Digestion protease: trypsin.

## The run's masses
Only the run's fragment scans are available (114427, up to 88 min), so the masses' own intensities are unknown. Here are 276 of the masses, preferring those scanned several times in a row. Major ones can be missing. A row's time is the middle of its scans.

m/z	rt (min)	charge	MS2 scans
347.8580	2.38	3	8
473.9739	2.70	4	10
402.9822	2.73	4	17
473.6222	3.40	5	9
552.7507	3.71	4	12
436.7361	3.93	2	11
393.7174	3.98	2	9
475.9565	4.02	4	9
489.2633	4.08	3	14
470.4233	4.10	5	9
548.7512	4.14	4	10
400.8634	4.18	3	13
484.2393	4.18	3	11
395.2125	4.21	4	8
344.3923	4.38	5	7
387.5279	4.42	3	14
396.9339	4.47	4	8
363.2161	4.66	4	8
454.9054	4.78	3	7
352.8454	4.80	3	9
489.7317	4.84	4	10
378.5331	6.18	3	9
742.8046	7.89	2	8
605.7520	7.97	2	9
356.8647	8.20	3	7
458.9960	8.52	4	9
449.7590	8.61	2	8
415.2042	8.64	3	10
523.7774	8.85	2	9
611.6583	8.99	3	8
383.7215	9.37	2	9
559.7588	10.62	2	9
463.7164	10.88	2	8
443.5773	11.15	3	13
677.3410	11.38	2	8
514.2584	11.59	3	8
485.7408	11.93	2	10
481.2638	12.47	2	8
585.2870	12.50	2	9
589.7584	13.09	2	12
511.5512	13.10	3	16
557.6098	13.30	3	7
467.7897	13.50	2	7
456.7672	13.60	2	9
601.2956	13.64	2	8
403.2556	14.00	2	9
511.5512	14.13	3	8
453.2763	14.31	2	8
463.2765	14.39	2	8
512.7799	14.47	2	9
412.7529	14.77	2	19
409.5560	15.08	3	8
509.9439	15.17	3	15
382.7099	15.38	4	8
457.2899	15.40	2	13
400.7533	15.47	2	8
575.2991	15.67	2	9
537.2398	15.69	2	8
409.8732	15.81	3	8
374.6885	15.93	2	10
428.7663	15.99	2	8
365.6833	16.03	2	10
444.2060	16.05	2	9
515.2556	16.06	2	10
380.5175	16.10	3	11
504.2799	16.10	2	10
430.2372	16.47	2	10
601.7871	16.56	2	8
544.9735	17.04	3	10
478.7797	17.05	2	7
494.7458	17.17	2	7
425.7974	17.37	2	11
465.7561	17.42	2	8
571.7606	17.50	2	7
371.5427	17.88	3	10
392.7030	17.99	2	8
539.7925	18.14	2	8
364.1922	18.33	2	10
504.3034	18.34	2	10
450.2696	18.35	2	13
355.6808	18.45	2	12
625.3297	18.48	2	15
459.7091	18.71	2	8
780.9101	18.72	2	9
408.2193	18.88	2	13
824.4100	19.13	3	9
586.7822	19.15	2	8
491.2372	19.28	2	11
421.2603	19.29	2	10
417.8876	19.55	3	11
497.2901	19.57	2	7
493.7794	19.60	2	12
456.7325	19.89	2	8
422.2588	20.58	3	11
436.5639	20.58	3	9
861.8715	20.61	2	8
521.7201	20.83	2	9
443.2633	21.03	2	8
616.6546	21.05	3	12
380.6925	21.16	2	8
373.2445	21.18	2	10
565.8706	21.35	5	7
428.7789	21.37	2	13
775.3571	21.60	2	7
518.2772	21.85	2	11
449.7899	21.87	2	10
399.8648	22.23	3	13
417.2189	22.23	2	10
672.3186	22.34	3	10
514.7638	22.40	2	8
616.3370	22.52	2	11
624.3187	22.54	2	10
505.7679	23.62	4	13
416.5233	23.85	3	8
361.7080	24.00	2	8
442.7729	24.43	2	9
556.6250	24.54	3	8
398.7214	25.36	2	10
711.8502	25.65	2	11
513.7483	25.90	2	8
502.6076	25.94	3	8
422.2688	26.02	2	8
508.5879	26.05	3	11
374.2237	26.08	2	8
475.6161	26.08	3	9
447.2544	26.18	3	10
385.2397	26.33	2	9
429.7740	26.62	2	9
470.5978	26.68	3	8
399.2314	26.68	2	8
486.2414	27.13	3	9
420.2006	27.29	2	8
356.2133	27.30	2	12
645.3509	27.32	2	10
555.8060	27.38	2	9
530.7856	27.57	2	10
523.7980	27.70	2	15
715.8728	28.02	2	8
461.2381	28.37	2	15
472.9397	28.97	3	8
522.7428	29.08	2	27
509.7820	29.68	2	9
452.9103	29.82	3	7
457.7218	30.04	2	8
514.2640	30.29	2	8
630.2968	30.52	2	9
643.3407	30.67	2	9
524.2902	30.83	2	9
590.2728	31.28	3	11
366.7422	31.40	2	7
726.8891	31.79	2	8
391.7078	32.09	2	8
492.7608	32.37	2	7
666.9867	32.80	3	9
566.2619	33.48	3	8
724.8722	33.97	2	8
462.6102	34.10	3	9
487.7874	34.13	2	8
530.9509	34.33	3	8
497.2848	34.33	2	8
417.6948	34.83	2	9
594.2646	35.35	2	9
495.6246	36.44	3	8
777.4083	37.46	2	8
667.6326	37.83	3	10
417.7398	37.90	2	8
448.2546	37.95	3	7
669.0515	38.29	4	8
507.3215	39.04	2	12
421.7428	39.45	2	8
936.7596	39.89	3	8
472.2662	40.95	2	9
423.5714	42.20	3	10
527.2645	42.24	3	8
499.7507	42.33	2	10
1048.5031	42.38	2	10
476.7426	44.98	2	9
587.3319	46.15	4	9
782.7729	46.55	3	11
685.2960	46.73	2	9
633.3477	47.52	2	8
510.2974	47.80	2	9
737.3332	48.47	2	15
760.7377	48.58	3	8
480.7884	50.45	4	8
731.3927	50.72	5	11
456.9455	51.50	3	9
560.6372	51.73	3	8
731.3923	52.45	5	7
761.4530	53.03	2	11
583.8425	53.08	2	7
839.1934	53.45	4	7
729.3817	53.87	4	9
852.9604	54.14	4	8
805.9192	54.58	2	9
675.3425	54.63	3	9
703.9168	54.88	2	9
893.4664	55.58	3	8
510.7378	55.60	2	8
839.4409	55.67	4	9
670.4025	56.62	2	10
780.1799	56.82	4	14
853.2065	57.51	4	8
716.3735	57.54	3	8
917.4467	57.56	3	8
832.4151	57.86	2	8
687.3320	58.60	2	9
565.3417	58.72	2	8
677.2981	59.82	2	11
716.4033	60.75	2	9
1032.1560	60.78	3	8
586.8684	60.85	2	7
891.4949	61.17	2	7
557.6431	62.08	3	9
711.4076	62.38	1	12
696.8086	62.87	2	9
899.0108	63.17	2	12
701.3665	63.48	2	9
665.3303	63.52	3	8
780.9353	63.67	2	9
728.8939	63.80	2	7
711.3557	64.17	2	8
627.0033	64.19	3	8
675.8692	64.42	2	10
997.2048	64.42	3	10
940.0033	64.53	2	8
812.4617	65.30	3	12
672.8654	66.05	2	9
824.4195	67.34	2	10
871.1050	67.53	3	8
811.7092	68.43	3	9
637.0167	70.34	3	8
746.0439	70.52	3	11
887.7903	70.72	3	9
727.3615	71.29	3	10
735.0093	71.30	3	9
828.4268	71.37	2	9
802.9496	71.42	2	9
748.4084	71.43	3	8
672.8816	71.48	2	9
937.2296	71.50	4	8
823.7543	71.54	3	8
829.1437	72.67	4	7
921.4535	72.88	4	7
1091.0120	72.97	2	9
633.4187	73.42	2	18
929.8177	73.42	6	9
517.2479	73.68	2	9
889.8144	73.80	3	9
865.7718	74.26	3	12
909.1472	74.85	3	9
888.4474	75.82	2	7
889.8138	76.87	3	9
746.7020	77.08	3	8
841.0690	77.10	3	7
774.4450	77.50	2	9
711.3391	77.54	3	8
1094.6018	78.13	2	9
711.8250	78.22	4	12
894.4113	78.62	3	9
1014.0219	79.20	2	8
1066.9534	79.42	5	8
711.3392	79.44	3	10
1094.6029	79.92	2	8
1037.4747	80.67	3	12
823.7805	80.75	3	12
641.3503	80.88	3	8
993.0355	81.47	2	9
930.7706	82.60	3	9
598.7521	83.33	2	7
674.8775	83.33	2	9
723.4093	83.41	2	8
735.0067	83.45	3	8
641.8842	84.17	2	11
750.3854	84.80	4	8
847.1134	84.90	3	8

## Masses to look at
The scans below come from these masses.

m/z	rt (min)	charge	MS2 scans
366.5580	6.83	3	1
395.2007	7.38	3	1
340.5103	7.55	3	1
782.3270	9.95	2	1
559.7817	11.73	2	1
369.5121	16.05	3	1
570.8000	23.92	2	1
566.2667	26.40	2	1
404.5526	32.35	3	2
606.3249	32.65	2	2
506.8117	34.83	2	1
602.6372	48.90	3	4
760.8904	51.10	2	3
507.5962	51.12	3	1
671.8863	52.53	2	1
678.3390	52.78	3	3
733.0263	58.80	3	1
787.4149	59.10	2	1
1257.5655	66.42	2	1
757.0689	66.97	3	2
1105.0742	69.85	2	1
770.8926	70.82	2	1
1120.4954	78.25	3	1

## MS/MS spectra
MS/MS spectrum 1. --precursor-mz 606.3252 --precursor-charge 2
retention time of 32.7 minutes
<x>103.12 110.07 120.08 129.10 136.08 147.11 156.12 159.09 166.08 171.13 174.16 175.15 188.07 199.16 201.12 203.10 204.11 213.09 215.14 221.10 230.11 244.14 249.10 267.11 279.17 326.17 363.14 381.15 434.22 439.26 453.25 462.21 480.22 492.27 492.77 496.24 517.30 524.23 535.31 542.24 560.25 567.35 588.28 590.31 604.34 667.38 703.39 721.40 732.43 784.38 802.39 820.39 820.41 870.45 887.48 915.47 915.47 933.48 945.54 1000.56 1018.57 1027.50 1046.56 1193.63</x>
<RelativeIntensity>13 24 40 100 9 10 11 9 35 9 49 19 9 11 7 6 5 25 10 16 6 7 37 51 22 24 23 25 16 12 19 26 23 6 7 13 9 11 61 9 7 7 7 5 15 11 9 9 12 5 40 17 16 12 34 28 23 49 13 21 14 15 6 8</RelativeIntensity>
Proposed sequence: EHNVKPDILF [99%]
Labelled peaks: 110.07 immonium H, 120.08 immonium F, 249.10 b2-18, 267.11 b2, 279.17 y2, 326.17 internal-PDI, 363.14 b3-18, 381.15 b3, 439.26 internal-PDIL, 462.21 b4-18, 480.22 b4, 590.31 b5-18, 604.34 y5, 732.43 y6, 802.39 b7-18, 820.39 b7, 915.47 b8-18, 933.48 b8, 945.54 y8, 1018.57 a9, 1046.56 b9

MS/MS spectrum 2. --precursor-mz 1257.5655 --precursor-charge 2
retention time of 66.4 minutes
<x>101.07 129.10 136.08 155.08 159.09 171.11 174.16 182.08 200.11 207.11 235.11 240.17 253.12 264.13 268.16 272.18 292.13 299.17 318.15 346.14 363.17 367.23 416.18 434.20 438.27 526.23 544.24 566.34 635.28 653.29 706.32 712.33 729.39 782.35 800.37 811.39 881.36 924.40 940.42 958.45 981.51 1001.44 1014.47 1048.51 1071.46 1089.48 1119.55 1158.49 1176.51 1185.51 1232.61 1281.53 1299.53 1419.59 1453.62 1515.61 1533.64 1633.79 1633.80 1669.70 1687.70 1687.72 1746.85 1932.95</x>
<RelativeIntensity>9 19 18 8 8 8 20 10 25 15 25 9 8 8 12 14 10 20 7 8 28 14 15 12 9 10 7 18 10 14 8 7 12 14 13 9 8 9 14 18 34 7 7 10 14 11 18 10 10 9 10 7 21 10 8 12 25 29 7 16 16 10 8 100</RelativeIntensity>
Proposed sequence: FSPYGTFGTMSGGENPGIVAQYAY [99%]
Labelled peaks: 101.07 immonium Q, 136.08 immonium Y, 182.08 y1, 207.11 a2, 235.11 b2, 253.12 y2, 268.16 internal-PGI, 299.17 internal-VAQ, 318.15 internal-PYG, 363.17 internal-AQY, 367.23 internal-PGIV, 416.18 y3, 434.20 internal-AQYA, 438.27 internal-PGIVA, 526.23 y4-18, 544.24 y4, 635.28 b6-18, 653.29 b6, 782.35 b7-18, 800.37 b7, 940.42 b9-18, 981.51 y9, 1071.46 b10-18, 1089.48 b10, 1158.49 b11-18, 1176.51 b11, 1419.59 b14, 1515.61 b15-18, 1533.64 b15, 1669.70 b17-18, 1687.70 b17

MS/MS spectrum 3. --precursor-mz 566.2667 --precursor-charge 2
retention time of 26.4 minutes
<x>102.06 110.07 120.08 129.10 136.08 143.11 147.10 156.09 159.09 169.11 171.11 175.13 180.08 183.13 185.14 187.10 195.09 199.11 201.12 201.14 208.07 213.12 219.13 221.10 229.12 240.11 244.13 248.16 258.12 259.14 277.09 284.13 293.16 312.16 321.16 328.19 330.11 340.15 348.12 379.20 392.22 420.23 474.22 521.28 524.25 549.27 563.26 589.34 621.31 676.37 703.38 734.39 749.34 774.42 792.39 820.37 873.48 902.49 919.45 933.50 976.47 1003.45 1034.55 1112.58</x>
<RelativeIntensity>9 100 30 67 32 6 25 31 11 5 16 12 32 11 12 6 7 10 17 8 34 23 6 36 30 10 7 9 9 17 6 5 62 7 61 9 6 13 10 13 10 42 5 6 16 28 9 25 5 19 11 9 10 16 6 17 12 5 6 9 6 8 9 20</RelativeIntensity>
Proposed sequence: [Delta:H(2)C(2)]-HGLNDWAVGH [30%]; or none of these [70%]
Labelled peaks: 110.07 immonium H, 159.09 immonium W, 195.09 y2-18, 221.10 b2, 563.26 b5, 749.34 b6, 820.37 b7, 919.45 b8, 976.47 b9

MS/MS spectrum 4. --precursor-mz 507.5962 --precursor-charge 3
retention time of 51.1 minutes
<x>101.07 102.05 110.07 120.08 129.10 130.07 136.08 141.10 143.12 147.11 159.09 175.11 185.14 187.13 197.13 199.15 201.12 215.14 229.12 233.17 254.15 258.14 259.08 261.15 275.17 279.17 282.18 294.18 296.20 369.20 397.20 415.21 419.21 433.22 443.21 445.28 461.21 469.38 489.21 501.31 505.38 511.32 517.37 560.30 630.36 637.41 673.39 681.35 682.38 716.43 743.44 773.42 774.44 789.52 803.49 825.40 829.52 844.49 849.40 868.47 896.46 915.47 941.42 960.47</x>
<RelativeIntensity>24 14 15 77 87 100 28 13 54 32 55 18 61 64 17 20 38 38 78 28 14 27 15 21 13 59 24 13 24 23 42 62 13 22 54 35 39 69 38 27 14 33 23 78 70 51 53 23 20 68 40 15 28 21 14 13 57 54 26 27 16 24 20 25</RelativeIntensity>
Proposed sequence: IFNADWTIDGLQK [99%]
Labelled peaks: 101.07 immonium Q, 120.08 immonium F, 129.10 y1-18, 147.11 y1, 159.09 immonium W, 233.17 a2, 261.15 b2, 275.17 y2, 445.28 y4, 560.30 y5, 673.39 y6, 774.44 y7

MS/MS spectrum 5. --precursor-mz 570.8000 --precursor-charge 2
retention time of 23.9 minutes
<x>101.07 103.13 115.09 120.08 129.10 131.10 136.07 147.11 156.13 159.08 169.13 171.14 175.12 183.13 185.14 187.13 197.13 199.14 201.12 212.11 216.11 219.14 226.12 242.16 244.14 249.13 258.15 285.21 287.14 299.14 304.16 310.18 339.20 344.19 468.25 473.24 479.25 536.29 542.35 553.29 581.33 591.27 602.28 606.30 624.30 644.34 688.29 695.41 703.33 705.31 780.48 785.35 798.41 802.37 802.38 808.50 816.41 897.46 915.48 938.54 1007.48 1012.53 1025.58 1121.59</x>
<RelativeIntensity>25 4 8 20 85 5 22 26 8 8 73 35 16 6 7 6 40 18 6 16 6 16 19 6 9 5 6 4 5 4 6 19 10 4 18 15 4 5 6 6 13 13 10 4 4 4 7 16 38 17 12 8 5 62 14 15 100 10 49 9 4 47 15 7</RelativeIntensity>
Proposed sequence: GAPVLTEYYK [99%]
Labelled peaks: 101.07 a2, 136.07 immonium Y, 147.11 y1, 226.12 b3, 473.24 y3, 602.28 y4, 703.33 y5, 798.41 y6-18, 816.41 y6, 915.48 y7, 1012.53 y8

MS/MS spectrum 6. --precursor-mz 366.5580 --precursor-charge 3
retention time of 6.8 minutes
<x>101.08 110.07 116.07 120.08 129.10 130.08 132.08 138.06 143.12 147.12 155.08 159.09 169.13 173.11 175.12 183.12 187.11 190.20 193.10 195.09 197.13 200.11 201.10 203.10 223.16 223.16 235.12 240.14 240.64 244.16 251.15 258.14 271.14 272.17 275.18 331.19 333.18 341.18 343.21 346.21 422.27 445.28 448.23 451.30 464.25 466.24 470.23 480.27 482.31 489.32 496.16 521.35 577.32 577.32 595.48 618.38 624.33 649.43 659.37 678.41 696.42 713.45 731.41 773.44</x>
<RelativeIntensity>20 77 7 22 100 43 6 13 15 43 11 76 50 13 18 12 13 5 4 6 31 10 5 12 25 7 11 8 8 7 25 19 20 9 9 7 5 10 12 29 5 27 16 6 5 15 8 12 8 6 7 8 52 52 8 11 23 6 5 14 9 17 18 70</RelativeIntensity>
Proposed sequence: KPVPVPHAPR [99%]
Labelled peaks: 110.07 immonium H, 175.12 y1, 240.64 y4^2, 272.17 y2, 343.21 y3, 422.27 b4, 480.27 y4, 521.35 b5, 577.32 y5, 773.44 y7

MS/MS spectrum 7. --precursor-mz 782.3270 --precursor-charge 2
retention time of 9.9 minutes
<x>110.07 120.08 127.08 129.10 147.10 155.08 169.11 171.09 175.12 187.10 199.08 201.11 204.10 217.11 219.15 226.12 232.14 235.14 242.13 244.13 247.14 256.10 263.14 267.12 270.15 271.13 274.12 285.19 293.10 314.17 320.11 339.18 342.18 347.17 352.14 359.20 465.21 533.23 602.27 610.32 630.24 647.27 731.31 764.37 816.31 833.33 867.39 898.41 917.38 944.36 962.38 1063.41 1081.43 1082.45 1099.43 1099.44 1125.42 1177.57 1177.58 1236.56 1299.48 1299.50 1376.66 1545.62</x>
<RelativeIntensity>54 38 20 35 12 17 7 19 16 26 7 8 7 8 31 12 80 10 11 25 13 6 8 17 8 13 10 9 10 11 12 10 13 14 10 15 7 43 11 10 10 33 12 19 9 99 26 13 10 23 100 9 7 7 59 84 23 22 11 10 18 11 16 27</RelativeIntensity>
Proposed sequence: VFW[Dioxidation]HEGENGEDGR [90%]
Labelled peaks: 110.07 immonium H, 120.08 immonium F, 175.12 y1, 219.15 a2, 232.14 y2, 247.14 b2, 347.17 y3, 465.21 b3, 533.23 y5, 602.27 b4, 630.24 y6-17, 647.27 y6, 731.31 b5, 816.31 y8-17, 833.33 y8, 917.38 b7, 944.36 y9-18, 962.38 y9, 1081.43 y10-18, 1099.44 y10, 1299.50 y11-18

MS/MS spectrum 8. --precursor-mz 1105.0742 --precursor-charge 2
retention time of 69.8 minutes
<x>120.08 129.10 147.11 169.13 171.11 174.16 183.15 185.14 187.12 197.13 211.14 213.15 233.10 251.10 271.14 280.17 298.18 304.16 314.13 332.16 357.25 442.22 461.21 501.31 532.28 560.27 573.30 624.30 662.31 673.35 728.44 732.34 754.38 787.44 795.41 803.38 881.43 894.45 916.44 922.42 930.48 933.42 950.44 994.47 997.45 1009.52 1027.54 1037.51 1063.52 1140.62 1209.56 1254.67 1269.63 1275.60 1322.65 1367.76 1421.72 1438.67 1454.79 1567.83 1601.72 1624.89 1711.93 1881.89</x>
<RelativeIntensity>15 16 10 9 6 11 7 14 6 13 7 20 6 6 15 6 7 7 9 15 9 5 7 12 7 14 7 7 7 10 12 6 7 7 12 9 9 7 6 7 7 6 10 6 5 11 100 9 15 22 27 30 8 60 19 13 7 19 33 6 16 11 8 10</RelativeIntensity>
Proposed sequence: YSVFSGLSLNLPSDNIGSPIK with an M+1 precursor [90%]
Labelled peaks: 120.08 immonium F, 129.10 y1-18, 147.11 y1, 251.10 b2, 280.17 internal-LPS-18, 298.18 internal-LPS, 332.16 b3-18, 357.25 y3, 501.31 y5, 728.44 y7, 754.38 b7, 930.48 y9, 1009.52 y10-18, 1027.54 y10, 1140.62 y11, 1254.67 y12, 1367.76 y13, 1454.79 y14, 1624.89 y16, 1711.93 y17

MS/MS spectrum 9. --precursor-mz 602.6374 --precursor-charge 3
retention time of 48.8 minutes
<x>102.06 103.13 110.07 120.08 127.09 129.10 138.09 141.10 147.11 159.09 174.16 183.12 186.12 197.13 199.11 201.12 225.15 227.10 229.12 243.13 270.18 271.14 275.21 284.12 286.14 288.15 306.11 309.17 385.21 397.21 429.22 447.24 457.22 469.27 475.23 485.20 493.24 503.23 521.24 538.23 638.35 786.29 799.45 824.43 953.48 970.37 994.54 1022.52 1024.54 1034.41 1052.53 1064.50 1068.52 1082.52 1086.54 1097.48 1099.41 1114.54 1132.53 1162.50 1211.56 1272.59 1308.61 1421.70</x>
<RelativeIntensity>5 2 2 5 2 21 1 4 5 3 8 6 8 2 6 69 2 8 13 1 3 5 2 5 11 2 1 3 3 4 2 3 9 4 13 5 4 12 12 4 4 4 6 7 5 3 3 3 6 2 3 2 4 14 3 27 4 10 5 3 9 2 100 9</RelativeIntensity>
Proposed sequence: DLGVIPEEEWDTFKK [99%]
Labelled peaks: 102.06 immonium E, 120.08 immonium F, 201.12 a2, 227.10 internal-PE, 229.12 b2, 270.18 internal-LGV, 275.21 y2, 286.14 b3, 385.21 b4, 638.35 y5, 786.29 internal-PEEEWD, 824.43 y6, 953.48 y7, 1064.50 y8-18, 1082.52 y8, 1211.56 y9, 1308.61 y10, 1421.70 y11

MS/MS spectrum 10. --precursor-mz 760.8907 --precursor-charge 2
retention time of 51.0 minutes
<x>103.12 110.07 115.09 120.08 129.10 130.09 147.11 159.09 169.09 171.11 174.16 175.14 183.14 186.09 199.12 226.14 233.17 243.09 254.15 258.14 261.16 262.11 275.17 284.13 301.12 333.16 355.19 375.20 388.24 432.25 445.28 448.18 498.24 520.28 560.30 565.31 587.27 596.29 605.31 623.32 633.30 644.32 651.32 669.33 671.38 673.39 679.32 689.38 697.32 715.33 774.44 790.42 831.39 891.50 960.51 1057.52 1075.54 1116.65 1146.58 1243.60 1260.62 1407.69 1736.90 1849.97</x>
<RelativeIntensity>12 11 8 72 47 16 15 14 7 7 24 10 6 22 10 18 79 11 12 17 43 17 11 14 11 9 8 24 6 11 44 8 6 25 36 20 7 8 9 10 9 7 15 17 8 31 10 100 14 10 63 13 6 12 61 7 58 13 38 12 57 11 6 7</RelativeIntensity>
Same neutral mass as scan 4, in a different charge state and at about the same time. Shared peaks include scan 4's b2, y1, y2, y4, y5, y6 and y7.
Proposed sequence: IFNADWTIDGLQK [99%]
Labelled peaks: 120.08 immonium F, 130.09 y1-17, 147.11 y1, 233.17 a2, 261.16 b2, 275.17 y2, 333.16 internal-FNA, 375.20 b3, 445.28 y4, 560.30 y5, 673.39 y6, 774.44 y7, 960.51 y8, 1057.52 y9-18, 1075.54 y9, 1146.58 y10, 1243.60 y11-17, 1260.62 y11, 1407.69 y12

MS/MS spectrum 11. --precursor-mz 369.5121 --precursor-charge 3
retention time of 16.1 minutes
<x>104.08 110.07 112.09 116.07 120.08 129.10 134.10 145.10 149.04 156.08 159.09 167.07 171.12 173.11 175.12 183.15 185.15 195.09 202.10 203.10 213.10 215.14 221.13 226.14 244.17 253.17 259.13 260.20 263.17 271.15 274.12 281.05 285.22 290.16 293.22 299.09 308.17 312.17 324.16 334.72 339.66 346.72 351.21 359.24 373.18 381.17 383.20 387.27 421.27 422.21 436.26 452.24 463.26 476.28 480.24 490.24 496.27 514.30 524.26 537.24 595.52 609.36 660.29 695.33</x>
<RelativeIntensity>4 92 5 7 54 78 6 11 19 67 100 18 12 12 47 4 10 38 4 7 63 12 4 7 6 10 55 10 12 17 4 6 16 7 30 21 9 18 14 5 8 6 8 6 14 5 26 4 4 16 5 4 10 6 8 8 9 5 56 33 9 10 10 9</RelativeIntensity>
Proposed sequence: HGLNDWAVGH with an M+1 precursor [99%]
Labelled peaks: 110.07 immonium H, 159.09 immonium W, 195.09 b2, 203.10 b4-17^2, 213.10 y2, 290.16 b3-18, 308.17 b3, 312.17 y3, 383.20 y4, 422.21 b4, 537.24 b5

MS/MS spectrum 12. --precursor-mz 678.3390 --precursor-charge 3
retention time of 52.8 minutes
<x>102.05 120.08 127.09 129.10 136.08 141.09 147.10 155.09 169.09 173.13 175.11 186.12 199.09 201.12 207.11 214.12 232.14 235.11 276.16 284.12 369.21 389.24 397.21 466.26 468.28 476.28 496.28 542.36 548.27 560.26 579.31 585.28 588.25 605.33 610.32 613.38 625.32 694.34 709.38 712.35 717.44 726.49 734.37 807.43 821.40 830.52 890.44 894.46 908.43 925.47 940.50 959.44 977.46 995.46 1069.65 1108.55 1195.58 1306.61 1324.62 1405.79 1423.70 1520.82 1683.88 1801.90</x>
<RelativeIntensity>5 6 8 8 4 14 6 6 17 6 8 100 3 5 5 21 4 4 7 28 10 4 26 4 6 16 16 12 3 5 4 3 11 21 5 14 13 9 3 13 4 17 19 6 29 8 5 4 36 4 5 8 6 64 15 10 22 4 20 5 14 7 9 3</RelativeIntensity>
Proposed sequence: NVPGEIVESLSSSEESITR [99%]
Labelled peaks: 102.05 immonium E, 214.12 b2, 276.16 y2, 284.12 internal-PGE, 397.21 internal-PGEI, 476.28 y4, 496.28 internal-PGEIV, 605.33 y5, 610.32 b6, 625.32 internal-PGEIVE, 709.38 b7, 712.35 y13^2, 734.37 y6, 821.40 y7, 908.43 y8, 925.47 b9, 977.46 y9-18, 995.46 y9, 1108.55 y10, 1195.58 y11, 1306.61 y12-18, 1324.62 y12, 1423.70 y13, 1801.90 y17-18

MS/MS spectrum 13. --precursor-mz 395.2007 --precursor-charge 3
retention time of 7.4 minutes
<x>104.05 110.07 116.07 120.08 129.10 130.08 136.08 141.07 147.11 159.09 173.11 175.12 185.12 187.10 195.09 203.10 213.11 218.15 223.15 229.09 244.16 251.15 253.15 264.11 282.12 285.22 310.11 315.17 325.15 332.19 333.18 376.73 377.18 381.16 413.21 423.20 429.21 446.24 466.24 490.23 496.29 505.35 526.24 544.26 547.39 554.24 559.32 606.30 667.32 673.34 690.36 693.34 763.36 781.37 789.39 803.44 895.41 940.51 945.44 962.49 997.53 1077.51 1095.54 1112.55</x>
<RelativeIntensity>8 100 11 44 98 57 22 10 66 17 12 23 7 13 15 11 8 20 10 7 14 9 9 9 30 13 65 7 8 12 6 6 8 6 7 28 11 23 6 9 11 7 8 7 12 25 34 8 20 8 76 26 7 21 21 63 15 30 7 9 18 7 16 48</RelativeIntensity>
Proposed sequence: AN[Deamidated]GHLMLNNAK [95%]
Labelled peaks: 104.05 immonium M, 110.07 immonium H, 130.08 y1-17, 147.11 y1, 195.09 internal-GH, 218.15 y2, 229.09 internal-NN, 251.15 internal-HL, 310.11 internal-N[Deamidated]GH, 315.17 y3-17, 332.19 y3, 333.18 y9^3, 381.16 b4, 413.21 internal-LNNA, 423.20 internal-N[Deamidated]GHL, 429.21 y4-17, 446.24 y4, 559.32 y5, 673.34 y6-17, 690.36 y6, 803.44 y7, 940.51 y8, 997.53 y9, 1095.54 y10-17, 1112.55 y10

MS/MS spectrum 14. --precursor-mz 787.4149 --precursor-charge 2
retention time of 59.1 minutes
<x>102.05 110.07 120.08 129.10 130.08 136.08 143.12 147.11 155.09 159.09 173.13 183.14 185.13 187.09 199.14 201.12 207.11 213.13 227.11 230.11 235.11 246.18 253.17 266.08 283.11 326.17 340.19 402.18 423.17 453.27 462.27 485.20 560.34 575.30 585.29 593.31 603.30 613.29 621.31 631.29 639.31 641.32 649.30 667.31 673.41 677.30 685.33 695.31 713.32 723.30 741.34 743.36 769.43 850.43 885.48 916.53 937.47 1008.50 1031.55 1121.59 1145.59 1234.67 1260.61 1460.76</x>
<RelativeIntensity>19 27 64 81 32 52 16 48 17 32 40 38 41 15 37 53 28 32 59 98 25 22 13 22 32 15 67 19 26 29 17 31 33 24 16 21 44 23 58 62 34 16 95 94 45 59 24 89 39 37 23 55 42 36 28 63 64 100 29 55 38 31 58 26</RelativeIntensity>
Proposed sequence: LSLDNDGWINSIVK [99%]
Labelled peaks: 147.11 y1, 159.09 immonium W, 173.13 a2, 201.12 b2, 246.18 y2, 560.34 y5, 673.41 y6, 916.53 y8, 1031.55 y9, 1145.59 y10, 1260.61 y11, 1460.76 y13
Likely co-fragmented peptide: IPELLASGMVDSLTK, charge 2, m/z 787.43; its peaks: 340.19 b3, 453.27 b4, 850.43 y8, 937.47 y9, 1008.50 y10, 1121.59 y11, 1234.67 y12

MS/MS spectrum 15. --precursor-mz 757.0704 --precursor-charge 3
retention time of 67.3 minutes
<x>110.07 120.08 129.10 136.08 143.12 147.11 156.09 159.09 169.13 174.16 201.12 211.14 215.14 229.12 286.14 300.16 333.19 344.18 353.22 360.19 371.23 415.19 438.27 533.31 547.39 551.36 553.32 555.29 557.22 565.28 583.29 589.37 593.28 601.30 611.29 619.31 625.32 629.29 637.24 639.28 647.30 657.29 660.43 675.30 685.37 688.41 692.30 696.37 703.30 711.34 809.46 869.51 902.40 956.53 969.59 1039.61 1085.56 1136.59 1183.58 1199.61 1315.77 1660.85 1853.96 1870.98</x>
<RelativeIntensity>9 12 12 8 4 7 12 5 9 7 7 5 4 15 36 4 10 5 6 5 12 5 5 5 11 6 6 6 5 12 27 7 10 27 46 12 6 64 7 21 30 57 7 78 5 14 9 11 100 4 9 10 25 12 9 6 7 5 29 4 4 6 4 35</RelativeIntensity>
Proposed sequence: LDGLPIINLHPALPGAFDGTTH [75%]; or none of these [25%]
Labelled peaks: 110.07 immonium H, 120.08 immonium F, 201.12 a2, 229.12 b2, 286.14 b3, 415.19 y4, 438.27 internal-PIIN, 551.36 internal-PIINL, 583.29 y12-18^2, 688.41 internal-PIINLH, 902.40 y9, 956.53 b19^2, 1183.58 y12, 1660.85 y16, 1853.96 y18-17, 1870.98 y18

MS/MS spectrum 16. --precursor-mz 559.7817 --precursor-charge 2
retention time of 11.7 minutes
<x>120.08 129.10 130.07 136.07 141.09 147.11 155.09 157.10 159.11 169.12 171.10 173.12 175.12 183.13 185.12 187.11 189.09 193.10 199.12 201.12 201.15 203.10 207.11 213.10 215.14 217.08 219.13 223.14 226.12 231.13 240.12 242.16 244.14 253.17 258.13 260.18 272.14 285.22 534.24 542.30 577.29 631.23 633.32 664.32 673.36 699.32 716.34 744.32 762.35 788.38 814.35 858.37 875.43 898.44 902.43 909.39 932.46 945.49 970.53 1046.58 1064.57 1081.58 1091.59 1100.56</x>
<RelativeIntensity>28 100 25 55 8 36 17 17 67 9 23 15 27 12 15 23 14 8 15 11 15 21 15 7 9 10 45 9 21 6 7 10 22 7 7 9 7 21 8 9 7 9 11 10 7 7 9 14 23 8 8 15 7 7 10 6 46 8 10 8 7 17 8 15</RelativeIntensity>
Proposed sequence: SVGIEVEEEK [99%]
Labelled peaks: 147.11 y1, 187.11 b2, 226.12 b3-18, 534.24 y4, 633.32 y5, 762.35 y6, 875.43 y7, 932.46 y8

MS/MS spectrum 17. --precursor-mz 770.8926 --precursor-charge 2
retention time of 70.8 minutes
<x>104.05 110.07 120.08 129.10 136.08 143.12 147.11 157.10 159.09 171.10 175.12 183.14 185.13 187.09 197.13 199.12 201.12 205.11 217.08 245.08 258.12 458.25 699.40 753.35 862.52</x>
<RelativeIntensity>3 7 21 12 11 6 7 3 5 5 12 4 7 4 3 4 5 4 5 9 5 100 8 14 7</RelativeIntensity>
Proposed sequence: no reliable match

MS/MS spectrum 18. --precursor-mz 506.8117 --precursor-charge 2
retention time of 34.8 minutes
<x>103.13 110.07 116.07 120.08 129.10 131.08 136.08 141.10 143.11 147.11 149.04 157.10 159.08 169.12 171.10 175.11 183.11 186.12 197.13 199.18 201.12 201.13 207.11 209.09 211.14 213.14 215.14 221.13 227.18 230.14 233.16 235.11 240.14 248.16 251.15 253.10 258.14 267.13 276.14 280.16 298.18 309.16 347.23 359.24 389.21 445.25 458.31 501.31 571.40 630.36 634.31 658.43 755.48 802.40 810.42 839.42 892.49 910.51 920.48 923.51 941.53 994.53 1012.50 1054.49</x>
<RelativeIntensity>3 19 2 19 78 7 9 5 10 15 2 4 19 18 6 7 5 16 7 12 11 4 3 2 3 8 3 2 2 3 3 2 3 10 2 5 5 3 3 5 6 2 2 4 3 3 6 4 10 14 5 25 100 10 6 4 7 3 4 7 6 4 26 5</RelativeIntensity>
Proposed sequence: SAVPSLVLAR [99%]
Labelled peaks: 131.08 a2, 159.08 b2, 240.14 b3-18, 258.14 b3, 298.18 internal-PSL, 359.24 y3, 458.31 y4, 571.40 y5, 658.43 y6, 755.48 y7

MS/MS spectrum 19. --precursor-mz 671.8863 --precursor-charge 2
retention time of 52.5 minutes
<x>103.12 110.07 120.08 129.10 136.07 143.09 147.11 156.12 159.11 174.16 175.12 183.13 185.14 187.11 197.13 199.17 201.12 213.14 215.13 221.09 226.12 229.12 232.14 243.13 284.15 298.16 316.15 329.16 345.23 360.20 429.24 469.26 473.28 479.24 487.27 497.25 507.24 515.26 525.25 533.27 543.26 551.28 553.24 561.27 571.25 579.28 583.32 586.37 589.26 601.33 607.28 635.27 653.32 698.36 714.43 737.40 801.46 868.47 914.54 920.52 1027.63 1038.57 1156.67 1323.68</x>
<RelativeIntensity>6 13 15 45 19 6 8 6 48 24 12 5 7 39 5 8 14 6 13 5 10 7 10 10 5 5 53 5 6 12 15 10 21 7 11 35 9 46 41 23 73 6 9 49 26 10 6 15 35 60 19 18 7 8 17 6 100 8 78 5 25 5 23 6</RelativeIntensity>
Proposed sequence: SVEIISQIIQGR [99%]
Labelled peaks: 159.11 a2, 175.12 y1, 187.11 b2, 232.14 y2, 316.15 b3, 360.20 y3, 429.24 b4, 473.28 y4, 586.37 y5, 714.43 y6, 801.46 y7, 914.54 y8, 1027.63 y9, 1156.67 y10

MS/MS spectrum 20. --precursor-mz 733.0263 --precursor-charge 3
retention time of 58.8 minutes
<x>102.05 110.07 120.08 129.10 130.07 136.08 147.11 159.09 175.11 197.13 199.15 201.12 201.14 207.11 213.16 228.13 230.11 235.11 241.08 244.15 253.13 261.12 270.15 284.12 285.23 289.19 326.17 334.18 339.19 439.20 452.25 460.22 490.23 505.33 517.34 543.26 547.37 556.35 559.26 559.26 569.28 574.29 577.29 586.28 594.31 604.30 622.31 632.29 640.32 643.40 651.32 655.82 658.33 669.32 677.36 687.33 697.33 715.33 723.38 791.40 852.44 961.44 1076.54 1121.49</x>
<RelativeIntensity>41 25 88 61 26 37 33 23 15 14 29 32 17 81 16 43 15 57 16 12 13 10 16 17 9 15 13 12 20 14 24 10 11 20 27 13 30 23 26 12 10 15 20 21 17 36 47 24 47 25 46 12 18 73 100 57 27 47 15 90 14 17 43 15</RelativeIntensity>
Proposed sequence: SFVSSLIEEEGDINPQYAAK [90%]
Labelled peaks: 102.05 immonium E, 120.08 immonium F, 136.08 immonium Y, 147.11 y1, 201.12 y2-17, 207.11 a2, 235.11 b2, 289.19 y3, 334.18 b3, 339.19 y6^2, 452.25 y4, 460.22 internal-PQYA, 490.23 b5-18, 677.36 y6, 791.40 y7, 1076.54 y10

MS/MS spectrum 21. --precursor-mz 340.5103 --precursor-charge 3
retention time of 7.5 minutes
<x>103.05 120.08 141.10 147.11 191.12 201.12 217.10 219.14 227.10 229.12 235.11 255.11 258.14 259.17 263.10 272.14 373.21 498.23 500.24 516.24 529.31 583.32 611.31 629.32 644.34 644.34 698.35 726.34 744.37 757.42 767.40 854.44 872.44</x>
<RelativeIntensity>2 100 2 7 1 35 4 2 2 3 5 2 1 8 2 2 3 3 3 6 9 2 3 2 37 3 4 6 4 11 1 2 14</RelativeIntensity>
Proposed sequence: FDIDRPEK [99%]
Labelled peaks: 120.08 immonium F, 147.11 y1, 201.12 internal-DI-28, 227.10 internal-PE, 229.12 internal-DI, 235.11 a2, 258.14 y2-18, 263.10 b2, 272.14 internal-DR, 373.21 y3, 498.23 internal-DRPE, 500.24 internal-DIDR, 529.31 y4, 644.34 y5, 744.37 b6, 757.42 y6, 854.44 y7-18, 872.44 y7

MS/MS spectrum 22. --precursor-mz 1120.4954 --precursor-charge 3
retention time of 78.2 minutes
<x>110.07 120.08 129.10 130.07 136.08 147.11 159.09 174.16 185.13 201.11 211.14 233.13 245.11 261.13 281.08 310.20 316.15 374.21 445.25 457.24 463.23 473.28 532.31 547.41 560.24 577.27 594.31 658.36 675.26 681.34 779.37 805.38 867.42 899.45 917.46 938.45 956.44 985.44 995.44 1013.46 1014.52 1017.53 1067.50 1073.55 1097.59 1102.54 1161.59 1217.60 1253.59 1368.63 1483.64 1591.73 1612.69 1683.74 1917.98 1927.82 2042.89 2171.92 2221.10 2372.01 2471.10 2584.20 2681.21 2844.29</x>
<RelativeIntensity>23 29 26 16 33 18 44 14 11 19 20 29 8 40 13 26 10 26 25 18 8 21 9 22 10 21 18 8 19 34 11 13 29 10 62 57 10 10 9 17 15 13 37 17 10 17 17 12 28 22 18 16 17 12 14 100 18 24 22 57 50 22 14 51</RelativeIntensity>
Proposed sequence: none found

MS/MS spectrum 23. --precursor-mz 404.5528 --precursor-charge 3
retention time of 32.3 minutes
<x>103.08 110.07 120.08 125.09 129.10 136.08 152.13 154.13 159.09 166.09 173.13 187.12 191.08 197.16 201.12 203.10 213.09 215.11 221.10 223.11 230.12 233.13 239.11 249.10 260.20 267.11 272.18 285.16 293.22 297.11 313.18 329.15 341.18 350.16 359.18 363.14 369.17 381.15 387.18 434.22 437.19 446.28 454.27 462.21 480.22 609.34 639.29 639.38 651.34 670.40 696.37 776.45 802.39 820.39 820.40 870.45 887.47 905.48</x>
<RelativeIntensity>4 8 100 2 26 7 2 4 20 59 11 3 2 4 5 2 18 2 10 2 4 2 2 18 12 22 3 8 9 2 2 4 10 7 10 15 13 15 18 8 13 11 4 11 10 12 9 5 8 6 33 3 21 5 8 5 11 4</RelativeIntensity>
The same neutral mass as scan 1, in a different charge state and at about the same time. The peaks in common include scan 1's b2, b3, b4 and b7.
Proposed sequence: EHNVKPDILF [99%]
Labelled peaks: 110.07 immonium H, 120.08 immonium F, 166.09 y1, 191.08 b3^2, 213.09 internal-PD, 239.11 a2, 249.10 b2-18, 267.11 b2, 363.14 b3-18, 381.15 b3, 462.21 b4-18, 480.22 b4, 802.39 b7-18, 820.40 b7

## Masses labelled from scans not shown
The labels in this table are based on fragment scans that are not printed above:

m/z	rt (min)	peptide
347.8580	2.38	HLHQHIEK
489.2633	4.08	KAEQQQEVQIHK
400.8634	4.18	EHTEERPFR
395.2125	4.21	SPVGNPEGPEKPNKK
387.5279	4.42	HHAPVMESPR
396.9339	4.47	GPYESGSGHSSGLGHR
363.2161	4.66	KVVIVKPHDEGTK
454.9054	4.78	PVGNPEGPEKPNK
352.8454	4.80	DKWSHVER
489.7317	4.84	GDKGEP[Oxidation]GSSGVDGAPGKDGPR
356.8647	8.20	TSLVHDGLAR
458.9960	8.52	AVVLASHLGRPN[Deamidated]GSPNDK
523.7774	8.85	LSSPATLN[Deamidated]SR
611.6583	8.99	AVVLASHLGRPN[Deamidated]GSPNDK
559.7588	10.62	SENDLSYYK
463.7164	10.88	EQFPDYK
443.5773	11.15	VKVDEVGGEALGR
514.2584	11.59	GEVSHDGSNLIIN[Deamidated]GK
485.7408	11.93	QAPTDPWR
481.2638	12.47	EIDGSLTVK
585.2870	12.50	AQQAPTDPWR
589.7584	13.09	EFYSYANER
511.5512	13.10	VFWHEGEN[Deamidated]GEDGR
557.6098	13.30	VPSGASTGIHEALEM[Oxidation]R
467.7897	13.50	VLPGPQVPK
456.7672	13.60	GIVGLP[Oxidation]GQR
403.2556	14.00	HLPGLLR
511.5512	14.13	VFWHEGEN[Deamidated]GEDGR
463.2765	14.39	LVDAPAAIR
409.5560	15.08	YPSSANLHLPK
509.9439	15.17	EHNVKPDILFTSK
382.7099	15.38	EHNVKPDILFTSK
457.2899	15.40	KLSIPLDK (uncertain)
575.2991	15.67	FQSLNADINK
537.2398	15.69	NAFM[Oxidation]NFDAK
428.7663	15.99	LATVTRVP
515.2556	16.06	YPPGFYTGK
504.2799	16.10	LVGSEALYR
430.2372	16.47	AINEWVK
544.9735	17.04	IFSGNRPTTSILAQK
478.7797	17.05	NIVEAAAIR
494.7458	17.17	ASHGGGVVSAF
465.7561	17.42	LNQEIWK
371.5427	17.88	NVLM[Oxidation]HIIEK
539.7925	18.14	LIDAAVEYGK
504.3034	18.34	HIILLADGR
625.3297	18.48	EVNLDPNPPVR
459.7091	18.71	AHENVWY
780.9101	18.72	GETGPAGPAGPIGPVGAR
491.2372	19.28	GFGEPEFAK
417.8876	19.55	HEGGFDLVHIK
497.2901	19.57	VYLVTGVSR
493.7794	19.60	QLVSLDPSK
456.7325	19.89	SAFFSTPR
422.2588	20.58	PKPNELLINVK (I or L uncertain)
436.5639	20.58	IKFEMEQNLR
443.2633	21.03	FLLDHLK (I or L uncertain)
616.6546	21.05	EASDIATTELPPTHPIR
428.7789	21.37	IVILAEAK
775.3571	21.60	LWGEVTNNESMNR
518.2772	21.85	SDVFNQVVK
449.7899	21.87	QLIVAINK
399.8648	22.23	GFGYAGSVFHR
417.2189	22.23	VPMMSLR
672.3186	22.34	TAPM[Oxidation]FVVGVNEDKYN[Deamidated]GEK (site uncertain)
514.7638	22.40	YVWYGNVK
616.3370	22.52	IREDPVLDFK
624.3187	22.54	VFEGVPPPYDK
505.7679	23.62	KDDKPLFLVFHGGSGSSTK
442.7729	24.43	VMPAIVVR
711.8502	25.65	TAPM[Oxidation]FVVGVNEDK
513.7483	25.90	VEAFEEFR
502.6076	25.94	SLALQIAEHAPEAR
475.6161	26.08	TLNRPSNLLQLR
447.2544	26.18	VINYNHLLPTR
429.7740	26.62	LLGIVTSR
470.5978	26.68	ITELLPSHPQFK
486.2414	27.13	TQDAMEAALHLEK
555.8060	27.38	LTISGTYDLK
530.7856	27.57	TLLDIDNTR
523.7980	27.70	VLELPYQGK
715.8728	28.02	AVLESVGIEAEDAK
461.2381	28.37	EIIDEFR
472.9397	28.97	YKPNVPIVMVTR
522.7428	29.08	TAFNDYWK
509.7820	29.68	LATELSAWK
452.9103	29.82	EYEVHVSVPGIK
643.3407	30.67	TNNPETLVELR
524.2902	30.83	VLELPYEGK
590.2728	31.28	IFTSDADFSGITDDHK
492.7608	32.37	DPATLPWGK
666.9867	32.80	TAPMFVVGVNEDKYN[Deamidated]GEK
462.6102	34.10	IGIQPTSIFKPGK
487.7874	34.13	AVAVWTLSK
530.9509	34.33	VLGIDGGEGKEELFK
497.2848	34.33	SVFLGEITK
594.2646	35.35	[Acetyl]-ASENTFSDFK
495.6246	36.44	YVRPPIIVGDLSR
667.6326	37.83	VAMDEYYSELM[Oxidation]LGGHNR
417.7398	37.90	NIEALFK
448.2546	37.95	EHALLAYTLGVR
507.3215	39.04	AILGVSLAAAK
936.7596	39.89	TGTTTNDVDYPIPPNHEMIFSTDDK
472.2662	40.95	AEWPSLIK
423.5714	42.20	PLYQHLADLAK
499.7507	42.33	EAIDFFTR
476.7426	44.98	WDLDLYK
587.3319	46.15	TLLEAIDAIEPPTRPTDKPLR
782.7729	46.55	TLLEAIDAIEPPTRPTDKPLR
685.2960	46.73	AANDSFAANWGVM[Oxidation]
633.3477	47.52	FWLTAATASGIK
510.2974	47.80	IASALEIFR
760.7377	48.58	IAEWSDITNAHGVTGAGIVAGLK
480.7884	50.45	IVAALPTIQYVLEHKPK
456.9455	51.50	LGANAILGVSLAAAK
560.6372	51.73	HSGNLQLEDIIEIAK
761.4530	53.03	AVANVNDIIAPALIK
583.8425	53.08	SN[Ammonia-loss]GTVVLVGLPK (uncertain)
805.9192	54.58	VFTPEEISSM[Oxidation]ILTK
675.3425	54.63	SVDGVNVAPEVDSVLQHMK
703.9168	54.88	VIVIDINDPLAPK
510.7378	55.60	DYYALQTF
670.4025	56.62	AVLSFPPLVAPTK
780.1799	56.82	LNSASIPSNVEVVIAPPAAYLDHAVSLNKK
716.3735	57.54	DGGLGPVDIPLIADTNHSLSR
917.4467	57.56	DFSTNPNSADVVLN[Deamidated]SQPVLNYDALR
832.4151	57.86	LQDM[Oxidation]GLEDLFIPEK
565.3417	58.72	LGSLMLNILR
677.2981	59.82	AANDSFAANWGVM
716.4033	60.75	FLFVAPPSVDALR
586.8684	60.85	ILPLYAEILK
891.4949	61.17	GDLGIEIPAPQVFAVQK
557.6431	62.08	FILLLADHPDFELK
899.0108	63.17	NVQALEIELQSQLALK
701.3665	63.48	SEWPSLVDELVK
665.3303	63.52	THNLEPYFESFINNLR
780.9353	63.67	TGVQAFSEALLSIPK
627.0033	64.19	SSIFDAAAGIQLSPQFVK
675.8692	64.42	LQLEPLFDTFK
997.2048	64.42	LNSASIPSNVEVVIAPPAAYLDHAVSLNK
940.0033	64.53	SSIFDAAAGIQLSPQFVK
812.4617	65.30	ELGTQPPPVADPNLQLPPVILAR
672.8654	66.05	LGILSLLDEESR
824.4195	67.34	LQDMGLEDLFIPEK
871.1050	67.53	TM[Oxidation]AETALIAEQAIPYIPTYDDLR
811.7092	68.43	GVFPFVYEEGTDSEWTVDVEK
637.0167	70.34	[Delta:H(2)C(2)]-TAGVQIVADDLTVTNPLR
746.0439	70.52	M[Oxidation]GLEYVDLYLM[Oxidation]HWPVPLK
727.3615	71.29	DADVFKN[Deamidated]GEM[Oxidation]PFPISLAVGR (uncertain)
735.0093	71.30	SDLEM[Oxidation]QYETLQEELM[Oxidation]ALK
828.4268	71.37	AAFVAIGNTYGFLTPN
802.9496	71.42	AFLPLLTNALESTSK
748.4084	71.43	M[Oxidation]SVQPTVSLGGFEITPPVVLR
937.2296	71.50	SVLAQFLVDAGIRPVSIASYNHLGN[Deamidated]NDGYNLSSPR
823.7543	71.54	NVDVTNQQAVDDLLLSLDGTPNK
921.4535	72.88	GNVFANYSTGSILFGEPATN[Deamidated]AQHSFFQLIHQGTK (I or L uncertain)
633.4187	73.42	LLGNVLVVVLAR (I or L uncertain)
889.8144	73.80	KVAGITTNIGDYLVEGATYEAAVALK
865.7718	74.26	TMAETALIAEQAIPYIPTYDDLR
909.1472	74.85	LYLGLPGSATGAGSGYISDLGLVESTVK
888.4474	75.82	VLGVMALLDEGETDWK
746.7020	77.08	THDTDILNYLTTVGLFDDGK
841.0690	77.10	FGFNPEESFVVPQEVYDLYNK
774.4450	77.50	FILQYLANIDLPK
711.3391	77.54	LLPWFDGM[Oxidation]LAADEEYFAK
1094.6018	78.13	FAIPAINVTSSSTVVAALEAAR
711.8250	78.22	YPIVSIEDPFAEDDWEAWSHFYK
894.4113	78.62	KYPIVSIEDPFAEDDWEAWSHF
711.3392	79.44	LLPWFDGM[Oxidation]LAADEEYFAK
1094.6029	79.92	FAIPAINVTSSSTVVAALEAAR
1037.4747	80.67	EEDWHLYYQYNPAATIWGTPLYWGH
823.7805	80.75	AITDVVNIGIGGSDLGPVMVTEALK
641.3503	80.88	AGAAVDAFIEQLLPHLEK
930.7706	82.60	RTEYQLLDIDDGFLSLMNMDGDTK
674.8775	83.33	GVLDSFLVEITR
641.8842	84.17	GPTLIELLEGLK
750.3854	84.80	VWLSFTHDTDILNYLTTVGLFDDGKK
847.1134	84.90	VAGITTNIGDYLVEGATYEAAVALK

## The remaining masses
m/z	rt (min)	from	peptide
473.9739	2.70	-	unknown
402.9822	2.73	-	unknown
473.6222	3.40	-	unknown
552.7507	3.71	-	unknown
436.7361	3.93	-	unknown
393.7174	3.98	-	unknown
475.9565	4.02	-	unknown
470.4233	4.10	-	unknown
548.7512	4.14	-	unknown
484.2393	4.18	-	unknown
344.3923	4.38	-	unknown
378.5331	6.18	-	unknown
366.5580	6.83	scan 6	KPVPVPHAPR
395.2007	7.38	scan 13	AN[Deamidated]GHLMLNNAK
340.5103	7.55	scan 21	FDIDRPEK
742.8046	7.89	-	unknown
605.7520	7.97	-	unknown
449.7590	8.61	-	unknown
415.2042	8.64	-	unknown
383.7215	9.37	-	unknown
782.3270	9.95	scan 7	VFW[Dioxidation]HEGENGEDGR
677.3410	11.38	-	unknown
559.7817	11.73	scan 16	SVGIEVEEEK
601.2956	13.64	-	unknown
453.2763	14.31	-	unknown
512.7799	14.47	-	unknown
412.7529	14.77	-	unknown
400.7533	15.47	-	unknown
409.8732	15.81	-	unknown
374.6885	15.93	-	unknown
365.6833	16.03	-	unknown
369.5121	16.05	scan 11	HGLNDWAVGH with an M+1 precursor
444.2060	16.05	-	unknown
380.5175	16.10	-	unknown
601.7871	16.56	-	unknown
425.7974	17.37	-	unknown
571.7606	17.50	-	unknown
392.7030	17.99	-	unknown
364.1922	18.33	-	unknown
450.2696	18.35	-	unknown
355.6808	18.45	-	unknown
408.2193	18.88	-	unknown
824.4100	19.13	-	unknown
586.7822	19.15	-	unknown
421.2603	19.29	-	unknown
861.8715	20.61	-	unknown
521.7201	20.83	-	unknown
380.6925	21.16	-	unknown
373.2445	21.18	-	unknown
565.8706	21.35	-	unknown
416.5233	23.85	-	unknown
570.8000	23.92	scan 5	GAPVLTEYYK
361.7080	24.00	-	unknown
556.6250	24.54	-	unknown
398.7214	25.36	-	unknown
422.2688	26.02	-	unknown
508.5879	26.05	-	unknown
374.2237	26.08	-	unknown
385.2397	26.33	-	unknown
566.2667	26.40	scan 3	[Delta:H(2)C(2)]-HGLNDWAVGH (only a guess)
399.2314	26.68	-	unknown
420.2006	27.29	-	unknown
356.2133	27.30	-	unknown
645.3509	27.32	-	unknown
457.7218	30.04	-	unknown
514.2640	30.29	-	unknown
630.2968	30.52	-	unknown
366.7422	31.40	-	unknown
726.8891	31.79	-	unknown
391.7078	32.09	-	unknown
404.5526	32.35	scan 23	EHNVKPDILF
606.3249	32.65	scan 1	EHNVKPDILF
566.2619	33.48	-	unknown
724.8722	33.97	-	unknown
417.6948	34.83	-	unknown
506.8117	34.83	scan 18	SAVPSLVLAR
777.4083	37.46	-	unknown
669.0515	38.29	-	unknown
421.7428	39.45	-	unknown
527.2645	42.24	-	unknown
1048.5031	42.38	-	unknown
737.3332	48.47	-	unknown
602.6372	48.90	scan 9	DLGVIPEEEWDTFKK
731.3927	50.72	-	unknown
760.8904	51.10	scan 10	IFNADWTIDGLQK
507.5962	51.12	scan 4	IFNADWTIDGLQK
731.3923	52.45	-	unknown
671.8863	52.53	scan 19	SVEIISQIIQGR
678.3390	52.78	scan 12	NVPGEIVESLSSSEESITR
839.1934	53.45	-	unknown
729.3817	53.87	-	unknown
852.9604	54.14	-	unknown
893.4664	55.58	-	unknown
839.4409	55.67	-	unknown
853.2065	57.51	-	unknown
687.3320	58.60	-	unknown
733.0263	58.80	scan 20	SFVSSLIEEEGDINPQYAAK
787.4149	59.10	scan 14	LSLDNDGWINSIVK
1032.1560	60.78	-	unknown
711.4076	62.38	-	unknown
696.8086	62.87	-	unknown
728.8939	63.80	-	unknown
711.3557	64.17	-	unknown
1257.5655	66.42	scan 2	FSPYGTFGTMSGGENPGIVAQYAY
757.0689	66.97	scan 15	LDGLPIINLHPALPGAFDGTTH (uncertain)
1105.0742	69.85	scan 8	YSVFSGLSLNLPSDNIGSPIK with an M+1 precursor
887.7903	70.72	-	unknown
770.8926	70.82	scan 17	unknown
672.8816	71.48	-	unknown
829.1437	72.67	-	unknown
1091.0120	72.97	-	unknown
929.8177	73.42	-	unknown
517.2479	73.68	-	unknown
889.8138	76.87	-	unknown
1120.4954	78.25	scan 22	unknown
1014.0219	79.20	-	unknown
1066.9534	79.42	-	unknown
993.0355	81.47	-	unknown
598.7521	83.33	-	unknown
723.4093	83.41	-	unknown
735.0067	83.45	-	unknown